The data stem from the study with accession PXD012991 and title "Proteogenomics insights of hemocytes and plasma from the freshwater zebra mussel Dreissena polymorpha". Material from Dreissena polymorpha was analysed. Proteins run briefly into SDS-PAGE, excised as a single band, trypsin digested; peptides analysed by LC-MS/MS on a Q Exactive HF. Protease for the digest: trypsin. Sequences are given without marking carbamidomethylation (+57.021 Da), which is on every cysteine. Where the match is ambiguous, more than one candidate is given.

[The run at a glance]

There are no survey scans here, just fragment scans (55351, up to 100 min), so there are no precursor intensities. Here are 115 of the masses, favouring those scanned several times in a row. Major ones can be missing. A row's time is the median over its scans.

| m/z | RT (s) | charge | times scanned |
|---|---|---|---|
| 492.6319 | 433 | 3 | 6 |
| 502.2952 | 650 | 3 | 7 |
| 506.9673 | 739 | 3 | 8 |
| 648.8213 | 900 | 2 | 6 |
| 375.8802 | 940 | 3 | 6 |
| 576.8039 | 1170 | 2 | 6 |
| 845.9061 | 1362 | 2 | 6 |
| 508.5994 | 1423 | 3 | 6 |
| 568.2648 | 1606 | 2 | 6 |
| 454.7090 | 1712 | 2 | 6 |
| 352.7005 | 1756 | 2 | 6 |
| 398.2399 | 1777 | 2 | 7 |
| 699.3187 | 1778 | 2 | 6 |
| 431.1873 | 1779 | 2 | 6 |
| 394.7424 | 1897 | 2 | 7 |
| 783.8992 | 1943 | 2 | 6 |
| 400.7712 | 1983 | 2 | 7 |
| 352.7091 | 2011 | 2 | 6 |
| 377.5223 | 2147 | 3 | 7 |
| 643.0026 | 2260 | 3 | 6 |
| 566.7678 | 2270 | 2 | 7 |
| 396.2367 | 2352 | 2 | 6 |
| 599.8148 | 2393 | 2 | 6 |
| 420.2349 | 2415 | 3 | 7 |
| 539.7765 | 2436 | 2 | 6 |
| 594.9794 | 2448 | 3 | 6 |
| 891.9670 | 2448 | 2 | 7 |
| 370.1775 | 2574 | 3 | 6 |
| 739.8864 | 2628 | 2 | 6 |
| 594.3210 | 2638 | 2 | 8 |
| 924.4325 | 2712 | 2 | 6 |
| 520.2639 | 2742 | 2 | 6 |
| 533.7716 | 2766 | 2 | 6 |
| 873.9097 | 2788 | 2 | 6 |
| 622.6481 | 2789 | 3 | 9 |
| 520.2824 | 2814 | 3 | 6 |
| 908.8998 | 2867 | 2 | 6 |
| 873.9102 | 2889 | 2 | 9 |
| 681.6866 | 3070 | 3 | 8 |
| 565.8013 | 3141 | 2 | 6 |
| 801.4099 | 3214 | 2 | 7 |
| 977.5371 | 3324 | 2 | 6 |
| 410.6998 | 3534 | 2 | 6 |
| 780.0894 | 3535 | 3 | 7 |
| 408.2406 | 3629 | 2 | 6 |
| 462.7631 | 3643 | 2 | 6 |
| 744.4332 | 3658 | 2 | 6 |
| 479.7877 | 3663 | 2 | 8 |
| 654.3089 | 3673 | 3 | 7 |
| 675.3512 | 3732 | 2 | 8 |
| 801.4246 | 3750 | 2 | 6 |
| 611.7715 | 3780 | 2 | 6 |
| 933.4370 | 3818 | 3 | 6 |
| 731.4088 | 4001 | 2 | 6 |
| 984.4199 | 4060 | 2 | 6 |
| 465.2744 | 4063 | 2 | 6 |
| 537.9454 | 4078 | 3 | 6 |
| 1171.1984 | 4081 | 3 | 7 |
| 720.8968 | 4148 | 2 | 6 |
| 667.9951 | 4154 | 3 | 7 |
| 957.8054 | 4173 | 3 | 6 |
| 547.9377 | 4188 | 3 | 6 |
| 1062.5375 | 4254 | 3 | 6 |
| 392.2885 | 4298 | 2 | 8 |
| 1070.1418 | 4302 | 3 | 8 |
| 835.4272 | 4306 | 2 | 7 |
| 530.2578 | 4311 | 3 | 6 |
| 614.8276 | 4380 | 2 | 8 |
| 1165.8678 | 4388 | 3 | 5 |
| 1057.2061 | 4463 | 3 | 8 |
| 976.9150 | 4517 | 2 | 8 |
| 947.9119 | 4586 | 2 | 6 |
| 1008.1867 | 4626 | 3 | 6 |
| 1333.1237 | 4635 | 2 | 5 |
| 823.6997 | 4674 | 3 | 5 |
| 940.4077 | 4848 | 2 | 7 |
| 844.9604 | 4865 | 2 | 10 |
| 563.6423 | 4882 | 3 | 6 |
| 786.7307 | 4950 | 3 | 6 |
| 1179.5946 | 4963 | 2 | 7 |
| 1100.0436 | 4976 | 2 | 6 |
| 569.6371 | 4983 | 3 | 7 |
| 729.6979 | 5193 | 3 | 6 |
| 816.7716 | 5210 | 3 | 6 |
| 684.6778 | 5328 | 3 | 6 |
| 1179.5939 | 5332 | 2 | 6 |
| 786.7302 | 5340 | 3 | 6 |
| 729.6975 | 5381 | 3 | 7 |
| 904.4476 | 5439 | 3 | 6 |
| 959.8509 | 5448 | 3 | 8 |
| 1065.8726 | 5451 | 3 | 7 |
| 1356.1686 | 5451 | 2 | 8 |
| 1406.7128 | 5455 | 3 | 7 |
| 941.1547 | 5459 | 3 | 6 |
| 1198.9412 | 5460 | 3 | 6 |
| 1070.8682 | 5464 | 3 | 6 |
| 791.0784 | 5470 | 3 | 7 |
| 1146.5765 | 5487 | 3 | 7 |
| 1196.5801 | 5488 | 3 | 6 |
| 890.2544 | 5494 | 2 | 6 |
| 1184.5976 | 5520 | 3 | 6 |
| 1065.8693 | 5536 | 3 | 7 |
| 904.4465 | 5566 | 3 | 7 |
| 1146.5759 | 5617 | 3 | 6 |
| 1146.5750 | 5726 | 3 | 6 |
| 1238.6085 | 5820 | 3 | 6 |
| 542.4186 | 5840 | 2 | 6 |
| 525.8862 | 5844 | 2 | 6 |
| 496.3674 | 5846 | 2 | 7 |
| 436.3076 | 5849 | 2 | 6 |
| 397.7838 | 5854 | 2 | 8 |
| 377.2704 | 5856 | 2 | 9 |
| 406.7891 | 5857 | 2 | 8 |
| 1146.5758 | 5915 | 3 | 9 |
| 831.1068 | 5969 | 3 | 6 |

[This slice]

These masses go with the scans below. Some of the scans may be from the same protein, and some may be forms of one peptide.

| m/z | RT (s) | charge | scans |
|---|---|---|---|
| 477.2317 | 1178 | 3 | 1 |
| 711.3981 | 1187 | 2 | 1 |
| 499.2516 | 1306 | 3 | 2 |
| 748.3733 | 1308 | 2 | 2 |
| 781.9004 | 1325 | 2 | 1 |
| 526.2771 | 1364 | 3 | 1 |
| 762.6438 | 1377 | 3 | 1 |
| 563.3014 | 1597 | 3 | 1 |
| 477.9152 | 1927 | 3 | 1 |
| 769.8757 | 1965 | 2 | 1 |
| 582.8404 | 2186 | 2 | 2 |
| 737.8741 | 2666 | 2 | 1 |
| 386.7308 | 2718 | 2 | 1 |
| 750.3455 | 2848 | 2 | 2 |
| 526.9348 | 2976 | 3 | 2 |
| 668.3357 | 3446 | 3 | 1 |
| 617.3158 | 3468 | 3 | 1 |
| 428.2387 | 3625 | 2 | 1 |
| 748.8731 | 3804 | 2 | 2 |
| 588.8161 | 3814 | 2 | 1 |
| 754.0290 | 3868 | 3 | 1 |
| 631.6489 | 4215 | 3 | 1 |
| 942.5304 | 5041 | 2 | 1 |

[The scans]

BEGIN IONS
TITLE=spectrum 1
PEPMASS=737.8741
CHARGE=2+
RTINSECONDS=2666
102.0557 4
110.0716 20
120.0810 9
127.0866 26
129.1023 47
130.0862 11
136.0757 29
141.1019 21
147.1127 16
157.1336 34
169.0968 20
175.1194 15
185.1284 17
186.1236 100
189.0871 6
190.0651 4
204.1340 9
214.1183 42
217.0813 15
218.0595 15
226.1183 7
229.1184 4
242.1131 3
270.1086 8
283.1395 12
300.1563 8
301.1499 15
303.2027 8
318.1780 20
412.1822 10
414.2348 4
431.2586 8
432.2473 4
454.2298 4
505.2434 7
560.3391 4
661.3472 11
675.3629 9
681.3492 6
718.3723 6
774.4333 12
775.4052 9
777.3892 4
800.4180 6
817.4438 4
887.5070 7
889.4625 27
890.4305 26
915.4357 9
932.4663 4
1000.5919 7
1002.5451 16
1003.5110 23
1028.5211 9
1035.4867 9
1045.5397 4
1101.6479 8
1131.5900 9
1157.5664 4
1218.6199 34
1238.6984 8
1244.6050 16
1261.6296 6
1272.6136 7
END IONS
Call: unknown

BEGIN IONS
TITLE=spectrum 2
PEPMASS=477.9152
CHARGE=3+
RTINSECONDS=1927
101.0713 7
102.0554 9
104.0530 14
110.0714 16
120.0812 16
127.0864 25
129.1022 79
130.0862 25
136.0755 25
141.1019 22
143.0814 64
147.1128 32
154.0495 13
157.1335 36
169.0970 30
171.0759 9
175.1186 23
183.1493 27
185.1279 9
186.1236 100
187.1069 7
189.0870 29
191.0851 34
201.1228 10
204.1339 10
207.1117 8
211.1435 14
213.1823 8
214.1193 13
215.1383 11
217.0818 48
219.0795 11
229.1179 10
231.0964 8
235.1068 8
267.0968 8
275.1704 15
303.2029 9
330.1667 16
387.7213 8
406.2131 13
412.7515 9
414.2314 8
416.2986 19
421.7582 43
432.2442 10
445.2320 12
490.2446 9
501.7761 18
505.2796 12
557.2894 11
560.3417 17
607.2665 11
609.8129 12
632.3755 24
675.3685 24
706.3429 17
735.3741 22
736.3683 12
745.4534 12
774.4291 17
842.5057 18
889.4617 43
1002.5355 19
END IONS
Call: NVSEIDVDKEGVK
Estimated confidence: near certain
Fragment assignments: [(147.11, "y1"), (303.20, "y3"), (432.24, "y4"), (560.34, "y5"), (675.37, "y6"), (774.43, "y7"), (387.72, "y7^2"), (889.46, "y8"), (445.23, "y8^2"), (1002.54, "y9"), (501.78, "y9^2"), (609.81, "y11^2"), (214.12, "b2"), (129.10, "y1-H2O"), (130.09, "y1-NH3"), (414.23, "y4-H2O"), (557.29, "y10-H2O^2"), (186.12, "a2"), (330.17, "int SEI"), (102.06, "Imm-E")]

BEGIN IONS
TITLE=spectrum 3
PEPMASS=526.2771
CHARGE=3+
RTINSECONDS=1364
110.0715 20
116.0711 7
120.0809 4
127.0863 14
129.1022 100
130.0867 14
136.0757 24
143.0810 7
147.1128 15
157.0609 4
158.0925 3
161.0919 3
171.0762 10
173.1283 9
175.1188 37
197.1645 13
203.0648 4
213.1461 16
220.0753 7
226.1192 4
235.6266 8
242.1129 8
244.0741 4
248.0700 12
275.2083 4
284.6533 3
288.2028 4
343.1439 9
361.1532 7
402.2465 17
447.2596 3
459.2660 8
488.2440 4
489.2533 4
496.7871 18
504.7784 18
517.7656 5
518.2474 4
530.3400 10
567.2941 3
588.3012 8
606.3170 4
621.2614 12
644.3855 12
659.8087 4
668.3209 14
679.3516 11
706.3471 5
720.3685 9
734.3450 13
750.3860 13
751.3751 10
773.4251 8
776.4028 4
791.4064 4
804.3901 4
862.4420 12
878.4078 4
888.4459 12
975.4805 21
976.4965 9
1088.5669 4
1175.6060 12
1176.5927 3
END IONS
Call: unidentified

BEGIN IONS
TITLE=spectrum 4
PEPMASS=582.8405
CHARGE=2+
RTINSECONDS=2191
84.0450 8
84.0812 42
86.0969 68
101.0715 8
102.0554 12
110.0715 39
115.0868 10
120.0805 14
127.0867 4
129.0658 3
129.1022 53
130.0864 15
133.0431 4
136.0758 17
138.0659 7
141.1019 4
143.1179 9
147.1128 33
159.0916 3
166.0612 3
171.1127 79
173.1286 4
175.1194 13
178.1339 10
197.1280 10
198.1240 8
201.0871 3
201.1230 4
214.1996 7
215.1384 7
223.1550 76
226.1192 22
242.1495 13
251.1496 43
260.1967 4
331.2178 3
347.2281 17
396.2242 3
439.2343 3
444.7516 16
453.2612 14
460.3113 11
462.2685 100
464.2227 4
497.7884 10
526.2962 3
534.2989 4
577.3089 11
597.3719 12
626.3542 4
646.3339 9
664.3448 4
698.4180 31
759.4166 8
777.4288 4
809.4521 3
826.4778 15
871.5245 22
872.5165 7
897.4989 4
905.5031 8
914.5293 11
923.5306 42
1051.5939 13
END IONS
Call: LGAPQTHLSLK
Estimated confidence: near certain
Fragment assignments: [(147.11, "y1"), (260.20, "y2"), (347.23, "y3"), (460.31, "y4"), (597.37, "y5"), (698.42, "y6"), (826.48, "y7"), (923.53, "y8"), (462.27, "y8^2"), (497.79, "y9^2"), (1051.59, "y10"), (526.30, "y10^2"), (171.11, "b2"), (242.15, "b3"), (129.10, "y1-H2O"), (130.09, "y1-NH3"), (809.45, "y7-NH3"), (453.26, "y8-H2O^2"), (143.12, "a2"), (129.07, "int GA"), (173.13, "int LS-CO"), (198.12, "int PQ-CO"), (201.12, "int LS"), (223.16, "int HL-CO"), (226.12, "int PQ"), (251.15, "int HL"), (464.22, "int PQTH"), (577.31, "int PQTHL"), (664.34, "int PQTHLS"), (84.05, "Imm-Q-NH3"), (84.08, "Imm-K-NH3"), (86.10, "Imm-L/I"), (101.07, "Imm-Q"), (110.07, "Imm-H")]

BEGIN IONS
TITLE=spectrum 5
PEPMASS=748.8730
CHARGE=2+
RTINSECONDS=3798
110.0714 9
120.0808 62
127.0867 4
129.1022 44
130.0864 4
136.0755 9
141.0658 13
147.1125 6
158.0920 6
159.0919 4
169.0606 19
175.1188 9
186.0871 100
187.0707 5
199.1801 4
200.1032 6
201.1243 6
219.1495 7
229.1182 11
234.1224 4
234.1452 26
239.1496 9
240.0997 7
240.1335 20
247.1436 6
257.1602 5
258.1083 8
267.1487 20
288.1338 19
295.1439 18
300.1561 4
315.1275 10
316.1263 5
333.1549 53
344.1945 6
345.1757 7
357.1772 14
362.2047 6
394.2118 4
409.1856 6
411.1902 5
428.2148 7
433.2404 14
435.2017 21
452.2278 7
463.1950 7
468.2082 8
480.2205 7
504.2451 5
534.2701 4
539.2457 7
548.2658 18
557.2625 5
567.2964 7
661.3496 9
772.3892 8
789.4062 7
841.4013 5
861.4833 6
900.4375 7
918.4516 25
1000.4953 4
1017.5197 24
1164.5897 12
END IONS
Call: ANFFVEQIDAQKS
Estimated confidence: near certain
Fragment assignments: [(234.15, "y2"), (362.20, "y3"), (433.24, "y4"), (548.27, "y5"), (661.35, "y6"), (789.41, "y7"), (918.45, "y8"), (1017.52, "y9"), (1164.59, "y10"), (186.09, "b2"), (333.15, "b3"), (480.22, "b4"), (344.19, "y3-H2O"), (345.18, "y3-NH3"), (772.39, "y7-NH3"), (900.44, "y8-H2O"), (1000.50, "y9-NH3"), (169.06, "b2-NH3"), (316.13, "b3-NH3"), (463.20, "b4-NH3"), (158.09, "a2"), (452.23, "a4"), (187.07, "int DA"), (200.10, "int AQ"), (201.12, "int VE-CO"), (219.15, "int FV-CO"), (229.12, "int VE"), (240.10, "int EQ-H2O"), (247.14, "int FV"), (257.16, "int QK"), (258.11, "int EQ"), (267.15, "int FF-CO"), (295.14, "int FF"), (300.16, "int IDA"), (315.13, "int DAQ"), (357.18, "int VEQ"), (394.21, "int FFV"), (409.19, "int NFF"), (428.21, "int QIDA"), (504.25, "int FVEQ"), (120.08, "Imm-F")]

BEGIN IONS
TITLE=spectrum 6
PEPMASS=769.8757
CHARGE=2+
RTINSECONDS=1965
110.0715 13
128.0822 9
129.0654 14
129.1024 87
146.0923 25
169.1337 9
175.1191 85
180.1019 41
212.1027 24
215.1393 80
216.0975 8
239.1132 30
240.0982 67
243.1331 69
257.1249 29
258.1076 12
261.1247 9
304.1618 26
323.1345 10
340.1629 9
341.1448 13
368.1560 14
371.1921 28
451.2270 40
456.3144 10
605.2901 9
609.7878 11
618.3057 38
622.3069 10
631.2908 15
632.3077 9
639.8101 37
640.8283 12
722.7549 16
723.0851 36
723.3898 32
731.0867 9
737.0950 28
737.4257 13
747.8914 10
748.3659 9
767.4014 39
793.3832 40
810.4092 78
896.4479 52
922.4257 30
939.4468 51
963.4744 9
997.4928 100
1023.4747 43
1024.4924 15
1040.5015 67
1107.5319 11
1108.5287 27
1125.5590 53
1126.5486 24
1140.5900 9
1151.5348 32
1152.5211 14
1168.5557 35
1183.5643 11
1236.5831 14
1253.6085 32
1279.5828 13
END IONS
Call: IEQQTESTK(+43.01)FER
Estimated confidence: very likely
Fragment assignments: [(175.12, "y1"), (304.16, "y2"), (451.23, "y3"), (810.41, "y6"), (939.45, "y7"), (1040.50, "y8"), (1168.56, "y9"), (243.13, "b2"), (371.19, "b3"), (618.31, "b10^2"), (793.38, "y6-NH3"), (922.43, "y7-NH3"), (1023.47, "y8-NH3"), (1151.53, "y9-NH3"), (1279.58, "y10-NH3"), (639.81, "y10-H2O^2"), (609.79, "b10-NH3^2"), (215.14, "a2"), (240.10, "int EQ-H2O"), (257.12, "int QQ"), (258.11, "int EQ")]

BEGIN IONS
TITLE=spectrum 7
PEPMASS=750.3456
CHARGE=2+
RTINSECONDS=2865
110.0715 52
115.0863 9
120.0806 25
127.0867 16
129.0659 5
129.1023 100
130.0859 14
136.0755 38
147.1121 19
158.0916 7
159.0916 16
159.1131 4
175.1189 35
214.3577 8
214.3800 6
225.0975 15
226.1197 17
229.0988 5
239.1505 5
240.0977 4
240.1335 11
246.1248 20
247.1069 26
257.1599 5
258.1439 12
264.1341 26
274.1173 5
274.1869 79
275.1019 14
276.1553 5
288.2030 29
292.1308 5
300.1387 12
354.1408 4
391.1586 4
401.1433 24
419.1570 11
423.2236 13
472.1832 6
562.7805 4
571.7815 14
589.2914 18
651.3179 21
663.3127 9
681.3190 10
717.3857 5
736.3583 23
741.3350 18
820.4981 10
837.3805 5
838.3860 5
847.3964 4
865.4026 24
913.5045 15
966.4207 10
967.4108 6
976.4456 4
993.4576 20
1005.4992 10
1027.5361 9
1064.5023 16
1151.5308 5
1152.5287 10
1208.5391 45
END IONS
Call: QYGSAQEFAEDVR
Estimated confidence: near certain
Fragment assignments: [(175.12, "y1"), (274.19, "y2"), (589.29, "y5"), (736.36, "y6"), (865.40, "y7"), (993.46, "y8"), (1064.50, "y9"), (1151.53, "y10"), (1208.54, "y11"), (292.13, "b2"), (158.09, "y1-NH3"), (257.16, "y2-NH3"), (847.40, "y7-H2O"), (976.45, "y8-NH3"), (274.12, "b2-H2O"), (275.10, "b2-NH3"), (419.16, "b4-NH3"), (264.13, "a2"), (741.34, "parent-H2O^2"), (120.08, "Imm-F"), (136.08, "Imm-Y")]
Apparently also in the isolation window: HSEIDVPNLHVIK [z=2] - y1 147.11, b2 225.10, b3 354.14, b6 681.32, y7 820.50, b9 1005.50

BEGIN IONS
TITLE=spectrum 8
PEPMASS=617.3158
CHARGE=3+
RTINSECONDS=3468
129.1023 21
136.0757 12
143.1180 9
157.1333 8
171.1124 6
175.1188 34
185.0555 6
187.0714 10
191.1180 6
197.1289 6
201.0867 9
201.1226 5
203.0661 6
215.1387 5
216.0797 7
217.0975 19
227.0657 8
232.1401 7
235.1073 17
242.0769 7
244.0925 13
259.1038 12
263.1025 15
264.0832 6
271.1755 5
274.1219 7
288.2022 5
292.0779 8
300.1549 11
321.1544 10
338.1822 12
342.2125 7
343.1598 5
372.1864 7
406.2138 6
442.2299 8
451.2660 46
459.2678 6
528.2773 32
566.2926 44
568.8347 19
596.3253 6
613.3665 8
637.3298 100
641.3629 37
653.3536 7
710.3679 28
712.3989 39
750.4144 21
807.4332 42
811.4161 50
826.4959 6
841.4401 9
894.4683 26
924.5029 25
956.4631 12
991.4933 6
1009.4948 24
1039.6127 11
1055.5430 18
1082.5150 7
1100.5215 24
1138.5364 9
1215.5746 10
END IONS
Call: KAAAGELAEDSGLADLYR
Estimated confidence: near certain
Fragment assignments: [(175.12, "y1"), (338.18, "y2"), (451.27, "y3"), (566.29, "y4"), (637.33, "y5"), (750.41, "y6"), (807.43, "y7"), (894.47, "y8"), (1009.49, "y9"), (1138.54, "y10"), (271.18, "b3"), (342.21, "b4"), (528.28, "b6"), (641.36, "b7"), (712.40, "b8"), (841.44, "b9"), (956.46, "b10"), (1100.52, "b12"), (321.15, "y2-NH3"), (191.12, "b5-H2O^2"), (1082.52, "b12-H2O"), (613.37, "a7"), (143.12, "int GL-CO"), (171.11, "int GL"), (185.06, "int DS-H2O"), (187.07, "int GE"), (201.09, "int AE"), (203.07, "int DS"), (300.15, "int GEL"), (136.08, "Imm-Y")]
Apparently also in the isolation window: FDSGNLCMITGGHNLGR [z=3] - y2 232.14, b2 263.10, y4 459.27, y5 596.33, y7 710.37, y8 811.42, y9 924.50, y10 1055.54, y11 1215.57

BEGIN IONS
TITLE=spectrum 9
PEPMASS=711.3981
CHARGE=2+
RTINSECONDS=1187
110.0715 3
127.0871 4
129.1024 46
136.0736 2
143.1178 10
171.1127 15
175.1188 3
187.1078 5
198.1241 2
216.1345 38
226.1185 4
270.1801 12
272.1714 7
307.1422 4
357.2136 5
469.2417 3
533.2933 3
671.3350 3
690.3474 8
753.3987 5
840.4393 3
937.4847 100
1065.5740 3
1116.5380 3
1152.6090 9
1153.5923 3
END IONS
Call: GIVSKPSPQQQPR
Estimated confidence: near certain
Fragment assignments: [(175.12, "y1"), (272.17, "y2"), (753.40, "y6"), (840.44, "y7"), (937.48, "y8"), (469.24, "y8^2"), (1065.57, "y9"), (533.29, "y9^2"), (1152.61, "y10"), (171.11, "b2"), (270.18, "b3"), (357.21, "b4"), (143.12, "a2"), (187.11, "int VS"), (198.12, "int PQ-CO"), (216.13, "int SK"), (226.12, "int PQ")]

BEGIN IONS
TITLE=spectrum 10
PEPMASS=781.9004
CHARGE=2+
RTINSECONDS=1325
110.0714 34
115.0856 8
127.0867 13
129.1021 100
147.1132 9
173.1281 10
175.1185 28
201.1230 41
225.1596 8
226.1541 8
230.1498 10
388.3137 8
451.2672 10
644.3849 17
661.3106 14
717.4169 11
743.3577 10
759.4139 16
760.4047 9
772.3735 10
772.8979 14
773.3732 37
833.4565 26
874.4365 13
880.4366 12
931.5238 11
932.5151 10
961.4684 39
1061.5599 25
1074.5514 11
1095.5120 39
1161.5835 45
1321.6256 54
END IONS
Call: KICSLSDDNKNLR
Estimated confidence: near certain
Fragment assignments: [(175.12, "y1"), (644.38, "y5"), (759.41, "y6"), (874.44, "y7"), (961.47, "y8"), (1074.55, "y9"), (1161.58, "y10"), (1321.63, "y11"), (661.31, "y11^2"), (225.16, "b2-NH3"), (772.90, "parent-H2O^2"), (173.13, "int SL-CO"), (201.12, "int SL")]

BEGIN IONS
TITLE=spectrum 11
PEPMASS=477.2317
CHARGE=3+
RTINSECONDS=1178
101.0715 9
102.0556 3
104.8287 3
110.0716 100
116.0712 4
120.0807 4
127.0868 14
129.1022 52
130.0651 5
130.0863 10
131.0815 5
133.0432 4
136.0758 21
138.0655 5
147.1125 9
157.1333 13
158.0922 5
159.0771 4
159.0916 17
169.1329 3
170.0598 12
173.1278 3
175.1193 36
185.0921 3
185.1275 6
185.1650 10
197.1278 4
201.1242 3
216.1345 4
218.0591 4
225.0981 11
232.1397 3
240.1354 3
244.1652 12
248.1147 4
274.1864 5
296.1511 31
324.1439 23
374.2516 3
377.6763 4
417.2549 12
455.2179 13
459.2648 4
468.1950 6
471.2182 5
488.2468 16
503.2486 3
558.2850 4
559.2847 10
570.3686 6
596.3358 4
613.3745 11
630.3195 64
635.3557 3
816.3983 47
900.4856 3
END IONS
Call: unassigned

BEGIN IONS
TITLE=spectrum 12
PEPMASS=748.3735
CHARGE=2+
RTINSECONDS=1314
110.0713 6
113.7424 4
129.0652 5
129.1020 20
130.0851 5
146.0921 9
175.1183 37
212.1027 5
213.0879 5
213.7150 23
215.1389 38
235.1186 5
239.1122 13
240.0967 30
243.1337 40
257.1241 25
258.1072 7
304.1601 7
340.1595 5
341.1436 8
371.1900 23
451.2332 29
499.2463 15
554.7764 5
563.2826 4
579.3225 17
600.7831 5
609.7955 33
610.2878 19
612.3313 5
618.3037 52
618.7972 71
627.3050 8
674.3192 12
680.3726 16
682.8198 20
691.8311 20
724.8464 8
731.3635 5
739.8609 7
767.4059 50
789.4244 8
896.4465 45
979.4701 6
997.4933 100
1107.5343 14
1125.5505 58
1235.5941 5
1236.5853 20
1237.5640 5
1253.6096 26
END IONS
Compared with scan 6, the neutral mass is about 43.00 Da lighter. Shared peaks include that scan's b2, b3, y1, y2 and y3. Shifted by that mass: that scan's y6 to 767.41, y7 to 896.45, y8 to 997.49, y9 to 1125.55.
Call: IEQQTESTKFER
Estimated confidence: near certain
Fragment assignments: [(175.12, "y1"), (304.16, "y2"), (451.23, "y3"), (579.32, "y4"), (680.37, "y5"), (767.41, "y6"), (896.45, "y7"), (997.49, "y8"), (1125.55, "y9"), (563.28, "y9^2"), (1253.61, "y10"), (627.31, "y10^2"), (691.83, "y11^2"), (243.13, "b2"), (371.19, "b3"), (499.25, "b4"), (979.47, "y8-H2O"), (1107.53, "y9-H2O"), (1235.59, "y10-H2O"), (1236.59, "y10-NH3"), (618.30, "y10-H2O^2"), (618.80, "y10-NH3^2"), (682.82, "y11-H2O^2"), (215.14, "a2"), (739.86, "parent-NH3^2"), (240.10, "int EQ-H2O"), (257.12, "int QQ"), (258.11, "int EQ")]

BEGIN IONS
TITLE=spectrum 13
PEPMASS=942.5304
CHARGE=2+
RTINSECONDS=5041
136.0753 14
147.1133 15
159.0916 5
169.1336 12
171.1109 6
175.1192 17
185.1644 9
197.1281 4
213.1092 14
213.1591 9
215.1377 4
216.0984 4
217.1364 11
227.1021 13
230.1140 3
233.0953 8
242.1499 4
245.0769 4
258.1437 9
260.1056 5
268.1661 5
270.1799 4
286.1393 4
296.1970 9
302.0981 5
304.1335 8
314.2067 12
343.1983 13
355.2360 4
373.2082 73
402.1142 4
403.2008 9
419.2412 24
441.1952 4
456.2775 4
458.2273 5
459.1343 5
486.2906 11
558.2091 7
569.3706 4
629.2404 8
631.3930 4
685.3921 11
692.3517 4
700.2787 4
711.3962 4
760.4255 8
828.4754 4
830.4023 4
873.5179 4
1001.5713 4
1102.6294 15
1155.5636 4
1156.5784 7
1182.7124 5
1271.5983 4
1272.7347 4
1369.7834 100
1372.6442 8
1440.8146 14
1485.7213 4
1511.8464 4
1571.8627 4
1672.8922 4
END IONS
Call: LMQSELQLLTQIIPEK
Estimated confidence: very likely
Fragment assignments: [(147.11, "y1"), (373.21, "y3"), (486.29, "y4"), (828.48, "y7"), (1182.71, "y10"), (830.40, "b7"), (1511.85, "b13"), (258.14, "y2-H2O"), (217.14, "a2"), (343.20, "int LTQ"), (355.24, "int LQL"), (456.28, "int QLLT")]

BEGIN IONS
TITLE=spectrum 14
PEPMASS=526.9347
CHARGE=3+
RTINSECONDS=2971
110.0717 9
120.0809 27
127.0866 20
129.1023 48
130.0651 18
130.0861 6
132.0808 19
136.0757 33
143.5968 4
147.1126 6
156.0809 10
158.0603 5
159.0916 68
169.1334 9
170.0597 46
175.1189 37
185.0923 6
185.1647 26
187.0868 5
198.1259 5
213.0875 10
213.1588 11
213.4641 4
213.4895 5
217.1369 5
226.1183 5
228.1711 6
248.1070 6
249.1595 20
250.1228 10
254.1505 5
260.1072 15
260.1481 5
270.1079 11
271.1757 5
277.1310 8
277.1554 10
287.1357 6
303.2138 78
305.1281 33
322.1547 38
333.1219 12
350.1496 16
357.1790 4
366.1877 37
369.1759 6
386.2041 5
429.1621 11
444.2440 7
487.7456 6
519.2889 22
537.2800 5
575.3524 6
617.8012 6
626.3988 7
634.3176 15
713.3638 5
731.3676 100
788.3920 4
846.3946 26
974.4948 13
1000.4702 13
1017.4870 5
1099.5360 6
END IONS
Call: no confident match

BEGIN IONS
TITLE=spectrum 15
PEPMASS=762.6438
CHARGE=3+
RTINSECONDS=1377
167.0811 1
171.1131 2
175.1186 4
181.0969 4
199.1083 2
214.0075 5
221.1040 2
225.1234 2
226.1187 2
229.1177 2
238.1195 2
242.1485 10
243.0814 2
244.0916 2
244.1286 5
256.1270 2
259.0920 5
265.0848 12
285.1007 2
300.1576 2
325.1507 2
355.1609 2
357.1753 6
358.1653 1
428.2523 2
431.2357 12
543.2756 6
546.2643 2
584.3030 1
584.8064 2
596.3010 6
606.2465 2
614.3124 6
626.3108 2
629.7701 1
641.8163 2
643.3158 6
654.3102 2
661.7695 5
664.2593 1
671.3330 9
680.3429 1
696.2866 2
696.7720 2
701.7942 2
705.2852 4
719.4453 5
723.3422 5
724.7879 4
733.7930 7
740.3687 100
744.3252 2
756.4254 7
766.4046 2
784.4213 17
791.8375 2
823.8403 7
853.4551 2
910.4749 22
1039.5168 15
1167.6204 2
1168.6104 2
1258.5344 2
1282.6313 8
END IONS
Call: no peptide assigned

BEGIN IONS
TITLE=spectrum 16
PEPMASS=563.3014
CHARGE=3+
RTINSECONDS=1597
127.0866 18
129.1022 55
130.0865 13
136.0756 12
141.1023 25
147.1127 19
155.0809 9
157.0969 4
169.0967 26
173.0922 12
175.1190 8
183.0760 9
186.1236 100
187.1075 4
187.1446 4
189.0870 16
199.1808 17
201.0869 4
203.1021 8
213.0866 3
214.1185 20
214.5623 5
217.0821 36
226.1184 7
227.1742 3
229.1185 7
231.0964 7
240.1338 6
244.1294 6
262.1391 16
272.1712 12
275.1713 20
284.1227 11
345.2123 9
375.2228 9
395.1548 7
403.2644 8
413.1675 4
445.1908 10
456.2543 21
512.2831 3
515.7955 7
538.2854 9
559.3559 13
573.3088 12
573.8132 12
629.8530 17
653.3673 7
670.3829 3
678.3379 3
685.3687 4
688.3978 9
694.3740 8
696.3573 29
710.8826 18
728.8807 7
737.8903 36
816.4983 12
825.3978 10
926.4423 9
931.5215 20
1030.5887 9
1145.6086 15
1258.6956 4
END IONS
Relative to scan 2, this peptide measures about 256.16 Da heavier. The peaks in common include that scan's b2 and y1. Moved by the same mass: that scan's y3 to 559.36 (y6 here), y4 to 688.40 (y7 here), y5 to 816.50 (y8 here), y6 to 931.52 (y9 here), y7 to 1030.59 (y10 here).
Call: NVSEIDVDKEGVKGAK
Estimated confidence: near certain
Fragment assignments: [(147.11, "y1"), (275.17, "y3"), (403.26, "y4"), (559.36, "y6"), (688.40, "y7"), (816.50, "y8"), (931.52, "y9"), (1030.59, "y10"), (515.80, "y10^2"), (1145.61, "y11"), (573.31, "y11^2"), (1258.70, "y12"), (629.85, "y12^2"), (694.37, "y13^2"), (737.89, "y14^2"), (214.12, "b2"), (129.10, "y1-H2O"), (130.09, "y1-NH3"), (670.38, "y7-H2O"), (685.37, "y13-H2O^2"), (728.88, "y14-H2O^2"), (284.12, "b3-NH3"), (413.17, "b4-NH3"), (186.12, "a2"), (157.10, "int GV"), (169.10, "int VS-H2O"), (187.11, "int VS"), (189.09, "int SE-CO"), (217.08, "int SE"), (229.12, "int ID"), (244.13, "int DK"), (445.19, "int SEID"), (573.81, "y11^2 iso1")]

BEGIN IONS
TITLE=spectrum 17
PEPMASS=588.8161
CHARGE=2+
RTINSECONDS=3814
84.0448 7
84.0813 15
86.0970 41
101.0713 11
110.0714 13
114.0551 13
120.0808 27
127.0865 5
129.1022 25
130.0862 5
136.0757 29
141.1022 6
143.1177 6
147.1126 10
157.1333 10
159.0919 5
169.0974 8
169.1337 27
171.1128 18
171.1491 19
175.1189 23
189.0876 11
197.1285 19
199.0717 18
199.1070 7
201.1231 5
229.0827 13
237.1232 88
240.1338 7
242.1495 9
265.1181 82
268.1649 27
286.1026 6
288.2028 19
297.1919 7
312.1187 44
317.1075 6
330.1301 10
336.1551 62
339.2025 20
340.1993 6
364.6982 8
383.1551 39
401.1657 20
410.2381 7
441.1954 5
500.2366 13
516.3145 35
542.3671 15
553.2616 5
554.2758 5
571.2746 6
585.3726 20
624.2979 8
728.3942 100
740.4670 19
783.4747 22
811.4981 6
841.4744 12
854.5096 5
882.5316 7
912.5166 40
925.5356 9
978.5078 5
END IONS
Call: TYAIPDVELR
Estimated confidence: near certain
Fragment assignments: [(175.12, "y1"), (288.20, "y2"), (516.31, "y4"), (728.39, "y6"), (364.70, "y6^2"), (841.47, "y7"), (912.52, "y8"), (265.12, "b2"), (336.16, "b3"), (237.12, "a2"), (441.20, "int PDVE"), (84.04, "Imm-E-H2O"), (86.10, "Imm-L/I"), (136.08, "Imm-Y")]

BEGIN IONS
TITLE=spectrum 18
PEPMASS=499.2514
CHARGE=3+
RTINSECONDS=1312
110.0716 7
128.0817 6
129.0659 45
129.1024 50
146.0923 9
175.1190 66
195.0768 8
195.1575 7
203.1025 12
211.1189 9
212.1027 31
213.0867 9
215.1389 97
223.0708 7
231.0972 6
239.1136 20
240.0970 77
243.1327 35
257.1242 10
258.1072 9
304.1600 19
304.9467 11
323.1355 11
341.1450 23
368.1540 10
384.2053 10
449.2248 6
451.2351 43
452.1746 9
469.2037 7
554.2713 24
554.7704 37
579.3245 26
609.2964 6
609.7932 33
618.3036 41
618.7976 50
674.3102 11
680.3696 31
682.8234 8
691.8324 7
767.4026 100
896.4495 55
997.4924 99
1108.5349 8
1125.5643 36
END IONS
The same neutral mass as scan 12, at another charge and at about the same time. Recurring here: scan 12's y3, y4, y5, y6, y7, y8, y9 and y11^2.
Call: IEQQTESTKFER
Estimated confidence: near certain
Fragment assignments: [(175.12, "y1"), (304.16, "y2"), (451.24, "y3"), (579.32, "y4"), (680.37, "y5"), (767.40, "y6"), (384.21, "y6^2"), (896.45, "y7"), (997.49, "y8"), (1125.56, "y9"), (691.83, "y11^2"), (243.13, "b2"), (1108.53, "y9-NH3"), (554.27, "y9-H2O^2"), (554.77, "y9-NH3^2"), (618.30, "y10-H2O^2"), (618.80, "y10-NH3^2"), (682.82, "y11-H2O^2"), (215.14, "a2"), (203.10, "int TE-CO"), (213.09, "int TE-H2O"), (231.10, "int TE"), (240.10, "int EQ-H2O"), (257.12, "int QQ"), (258.11, "int EQ")]

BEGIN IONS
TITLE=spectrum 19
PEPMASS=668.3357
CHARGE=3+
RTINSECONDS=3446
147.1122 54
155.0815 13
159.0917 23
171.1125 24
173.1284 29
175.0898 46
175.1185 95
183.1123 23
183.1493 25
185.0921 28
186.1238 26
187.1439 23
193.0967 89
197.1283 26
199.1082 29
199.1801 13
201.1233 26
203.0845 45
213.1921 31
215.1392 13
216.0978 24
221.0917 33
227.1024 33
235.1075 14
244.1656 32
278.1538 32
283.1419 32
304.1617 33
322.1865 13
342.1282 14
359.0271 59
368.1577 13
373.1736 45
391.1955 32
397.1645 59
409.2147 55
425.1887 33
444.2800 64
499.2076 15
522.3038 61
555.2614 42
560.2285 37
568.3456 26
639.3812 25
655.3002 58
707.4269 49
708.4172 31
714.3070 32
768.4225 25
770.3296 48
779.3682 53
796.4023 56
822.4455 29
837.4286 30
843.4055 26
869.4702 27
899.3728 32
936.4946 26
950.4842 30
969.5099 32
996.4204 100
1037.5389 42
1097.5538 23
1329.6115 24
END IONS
Call: AMIKEVDEDFDGKISFR with an M+3 precursor
Estimated confidence: near certain
Fragment assignments: [(175.12, "y1"), (322.19, "y2"), (409.21, "y3"), (522.30, "y4"), (707.43, "y6"), (822.45, "y7"), (969.51, "y8"), (203.08, "b2"), (278.15, "b5-H2O^2"), (175.09, "a2")]

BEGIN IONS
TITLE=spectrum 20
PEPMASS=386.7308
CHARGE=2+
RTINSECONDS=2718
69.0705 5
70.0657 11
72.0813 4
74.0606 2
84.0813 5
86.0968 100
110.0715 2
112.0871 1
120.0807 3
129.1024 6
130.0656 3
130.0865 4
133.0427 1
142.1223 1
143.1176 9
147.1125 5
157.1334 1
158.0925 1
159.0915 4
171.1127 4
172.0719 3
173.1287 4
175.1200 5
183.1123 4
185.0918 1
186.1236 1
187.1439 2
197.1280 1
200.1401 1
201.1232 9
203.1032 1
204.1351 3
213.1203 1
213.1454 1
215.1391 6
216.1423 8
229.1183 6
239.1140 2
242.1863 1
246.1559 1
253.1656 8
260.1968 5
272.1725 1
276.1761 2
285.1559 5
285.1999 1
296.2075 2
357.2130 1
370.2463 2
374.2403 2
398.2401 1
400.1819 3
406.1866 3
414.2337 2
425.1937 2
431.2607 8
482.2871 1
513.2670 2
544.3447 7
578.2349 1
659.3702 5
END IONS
Call: IDIGNIK
Estimated confidence: near certain
Fragment assignments: [(147.11, "y1"), (260.20, "y2"), (374.24, "y3"), (431.26, "y4"), (544.34, "y5"), (659.37, "y6"), (229.12, "b2"), (513.27, "b5"), (129.10, "y1-H2O"), (130.09, "y1-NH3"), (242.19, "y2-H2O"), (357.21, "y3-NH3"), (414.23, "y4-NH3"), (201.12, "a2"), (143.12, "int IG-CO"), (171.11, "int IG"), (172.07, "int GN"), (285.16, "int IGN"), (398.24, "int IGNI"), (400.18, "int DIGN"), (84.08, "Imm-K-NH3"), (86.10, "Imm-L/I")]

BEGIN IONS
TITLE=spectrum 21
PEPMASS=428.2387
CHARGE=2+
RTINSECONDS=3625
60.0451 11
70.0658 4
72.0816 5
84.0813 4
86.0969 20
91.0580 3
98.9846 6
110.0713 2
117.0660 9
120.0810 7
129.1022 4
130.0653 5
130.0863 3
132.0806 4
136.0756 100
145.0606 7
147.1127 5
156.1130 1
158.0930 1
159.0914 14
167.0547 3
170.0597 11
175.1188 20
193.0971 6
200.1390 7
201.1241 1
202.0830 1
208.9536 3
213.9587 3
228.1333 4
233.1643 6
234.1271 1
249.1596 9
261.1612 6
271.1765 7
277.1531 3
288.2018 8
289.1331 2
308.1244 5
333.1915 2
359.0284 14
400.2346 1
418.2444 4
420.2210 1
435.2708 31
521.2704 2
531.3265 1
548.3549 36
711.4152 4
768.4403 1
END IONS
Call: SGYLFLR
Estimated confidence: near certain
Fragment assignments: [(175.12, "y1"), (288.20, "y2"), (435.27, "y3"), (548.35, "y4"), (711.42, "y5"), (768.44, "y6"), (145.06, "b2"), (308.12, "b3"), (158.09, "y1-NH3"), (271.18, "y2-NH3"), (418.24, "y3-NH3"), (531.33, "y4-NH3"), (60.05, "a1"), (117.07, "a2"), (233.16, "int LF-CO"), (249.16, "int YL-CO"), (261.16, "int LF"), (277.15, "int YL"), (86.10, "Imm-L/I"), (120.08, "Imm-F"), (136.08, "Imm-Y")]

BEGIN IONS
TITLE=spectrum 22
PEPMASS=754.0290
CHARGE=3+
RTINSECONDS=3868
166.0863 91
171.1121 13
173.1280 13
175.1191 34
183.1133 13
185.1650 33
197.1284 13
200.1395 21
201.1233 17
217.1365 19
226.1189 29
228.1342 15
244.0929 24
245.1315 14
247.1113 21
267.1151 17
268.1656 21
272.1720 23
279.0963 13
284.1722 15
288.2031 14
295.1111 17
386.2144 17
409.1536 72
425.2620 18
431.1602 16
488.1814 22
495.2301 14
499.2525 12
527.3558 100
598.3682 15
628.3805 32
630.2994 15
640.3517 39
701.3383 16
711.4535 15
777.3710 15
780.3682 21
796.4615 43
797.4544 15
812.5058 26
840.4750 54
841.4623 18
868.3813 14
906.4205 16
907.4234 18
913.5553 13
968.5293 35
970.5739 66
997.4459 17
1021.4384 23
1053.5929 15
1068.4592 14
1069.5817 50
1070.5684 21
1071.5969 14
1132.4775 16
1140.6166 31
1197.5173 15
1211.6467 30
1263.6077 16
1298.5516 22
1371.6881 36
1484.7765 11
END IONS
Call: VM(+15.99)SAQNELCAATQSLSQHLR
Estimated confidence: near certain
Fragment assignments: [(175.12, "y1"), (288.20, "y2"), (425.26, "y3"), (640.35, "y5"), (840.48, "y7"), (968.53, "y8"), (1069.58, "y9"), (1140.62, "y10"), (1211.65, "y11"), (1371.69, "y12"), (1484.78, "y13"), (247.11, "b2"), (183.11, "b2-CH4SO")]

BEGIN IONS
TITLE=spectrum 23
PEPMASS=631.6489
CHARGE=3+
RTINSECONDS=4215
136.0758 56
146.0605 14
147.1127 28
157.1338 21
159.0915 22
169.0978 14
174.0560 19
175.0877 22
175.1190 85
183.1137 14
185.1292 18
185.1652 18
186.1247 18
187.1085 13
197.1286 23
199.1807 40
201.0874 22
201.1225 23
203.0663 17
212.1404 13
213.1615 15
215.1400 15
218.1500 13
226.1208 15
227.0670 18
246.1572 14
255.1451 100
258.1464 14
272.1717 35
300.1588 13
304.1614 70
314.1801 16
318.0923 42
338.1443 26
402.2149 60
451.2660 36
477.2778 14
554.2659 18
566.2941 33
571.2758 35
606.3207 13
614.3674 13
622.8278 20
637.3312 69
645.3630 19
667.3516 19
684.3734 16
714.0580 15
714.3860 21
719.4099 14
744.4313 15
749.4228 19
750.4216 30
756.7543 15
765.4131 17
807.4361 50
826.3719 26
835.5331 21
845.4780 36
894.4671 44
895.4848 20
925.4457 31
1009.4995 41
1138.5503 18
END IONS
Relative to scan 8, this peptide measures about 43.00 Da heavier. Shared peaks include scan 8's y3, y4, y5, y6, y7, y8, y9 and y10. Moved by the same mass: that scan's b3 to 314.18, b6 to 571.28, b7 to 684.37.
Call: K(+43.01)AAAGELAEDSGLADLYR
Estimated confidence: likely
Could also be: (+43.01)-KAAAGELAEDSGLADLYR, long shot
Fragment assignments, assuming the first: [(175.12, "y1"), (451.27, "y3"), (566.29, "y4"), (637.33, "y5"), (750.42, "y6"), (807.44, "y7"), (894.47, "y8"), (1009.50, "y9"), (1138.55, "y10"), (314.18, "b3"), (571.28, "b6"), (684.37, "b7"), (226.12, "b2-NH3"), (554.27, "b6-NH3"), (667.35, "b7-NH3"), (258.15, "int SGL"), (136.08, "Imm-Y")]

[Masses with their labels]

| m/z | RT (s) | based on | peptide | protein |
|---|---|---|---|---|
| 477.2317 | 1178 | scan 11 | unknown | - |
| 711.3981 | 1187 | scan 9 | GIVSKPSPQQQPR | DCC-interacting protein 13-alpha (A0A9D4JP55) |
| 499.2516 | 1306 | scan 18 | IEQQTESTKFER | EF-hand domain-containing protein (A0A9D4GTP7) |
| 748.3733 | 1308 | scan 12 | IEQQTESTKFER | EF-hand domain-containing protein (A0A9D4GTP7) |
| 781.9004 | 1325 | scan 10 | KICSLSDDNKNLR | Transmembrane protein 192 (A0A9D4BMM9) |
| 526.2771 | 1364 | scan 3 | unknown | - |
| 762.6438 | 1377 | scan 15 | unknown | - |
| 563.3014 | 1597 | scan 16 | NVSEIDVDKEGVKGAK | EF-hand domain-containing protein (A0A9D4GTP7) |
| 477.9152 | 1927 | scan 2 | NVSEIDVDKEGVK | EF-hand domain-containing protein (A0A9D4GTP7) |
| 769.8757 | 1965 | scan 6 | IEQQTESTK(+43.01)FER | EF-hand domain-containing protein (A0A9D4GTP7) |
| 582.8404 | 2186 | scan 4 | LGAPQTHLSLK | EF-hand domain-containing protein (A0A9D4GTP7) |
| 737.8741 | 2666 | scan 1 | unknown | - |
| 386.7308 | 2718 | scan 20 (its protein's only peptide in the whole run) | IDIGNIK | Fibrinogen C-terminal domain-containing protein (A0A9D4QXT2) (rests on one peptide) |
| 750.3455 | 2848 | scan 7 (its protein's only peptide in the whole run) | QYGSAQEFAEDVR | Uncharacterized protein (A0A9D4FER3) (rests on one peptide) |
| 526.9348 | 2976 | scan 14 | unknown | - |
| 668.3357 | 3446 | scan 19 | AMIKEVDEDFDGKISFR with an M+3 precursor | EF-hand domain-containing protein (A0A9D4GTP7) |
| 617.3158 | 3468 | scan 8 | KAAAGELAEDSGLADLYR | EF-hand domain-containing protein (A0A9D4GTP7) |
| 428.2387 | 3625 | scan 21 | SGYLFLR | DCC-interacting protein 13-alpha (A0A9D4JP55) |
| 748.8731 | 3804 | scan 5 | ANFFVEQIDAQKS | EF-hand domain-containing protein (A0A9D4GTP7) |
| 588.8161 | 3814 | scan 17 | TYAIPDVELR | Exocyst complex component 7 (A0A9D4RK87) |
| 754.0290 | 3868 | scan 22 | VM(+15.99)SAQNELCAATQSLSQHLR | DCC-interacting protein 13-alpha (A0A9D4JP55) |
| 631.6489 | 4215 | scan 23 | K(+43.01)AAAGELAEDSGLADLYR (site uncertain) | EF-hand domain-containing protein (A0A9D4GTP7) |
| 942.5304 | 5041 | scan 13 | LMQSELQLLTQIIPEK | Exocyst complex component 7 (A0A9D4RK87) |

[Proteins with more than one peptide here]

- Scans 2, 4, 5, 6, 8, 12, 16, 18, 19 and 23: 7 peptides of EF-hand domain-containing protein (DPMN_123039, A0A9D4GTP7). These scans cover residues 76-103, 111-144, 151-162 and 189-201 of its 201 residues.
- Scans 9, 21 and 22: 3 peptides of DCC-interacting protein 13-alpha (DPMN_121040, A0A9D4JP55). These scans cover residues 43-62, 278-284 and 380-392 of its 643 residues.
- Scans 13 and 17: 2 peptides of Exocyst complex component 7 (DPMN_032429, A0A9D4RK87). These scans cover residues 328-343 and 632-641 of its 696 residues.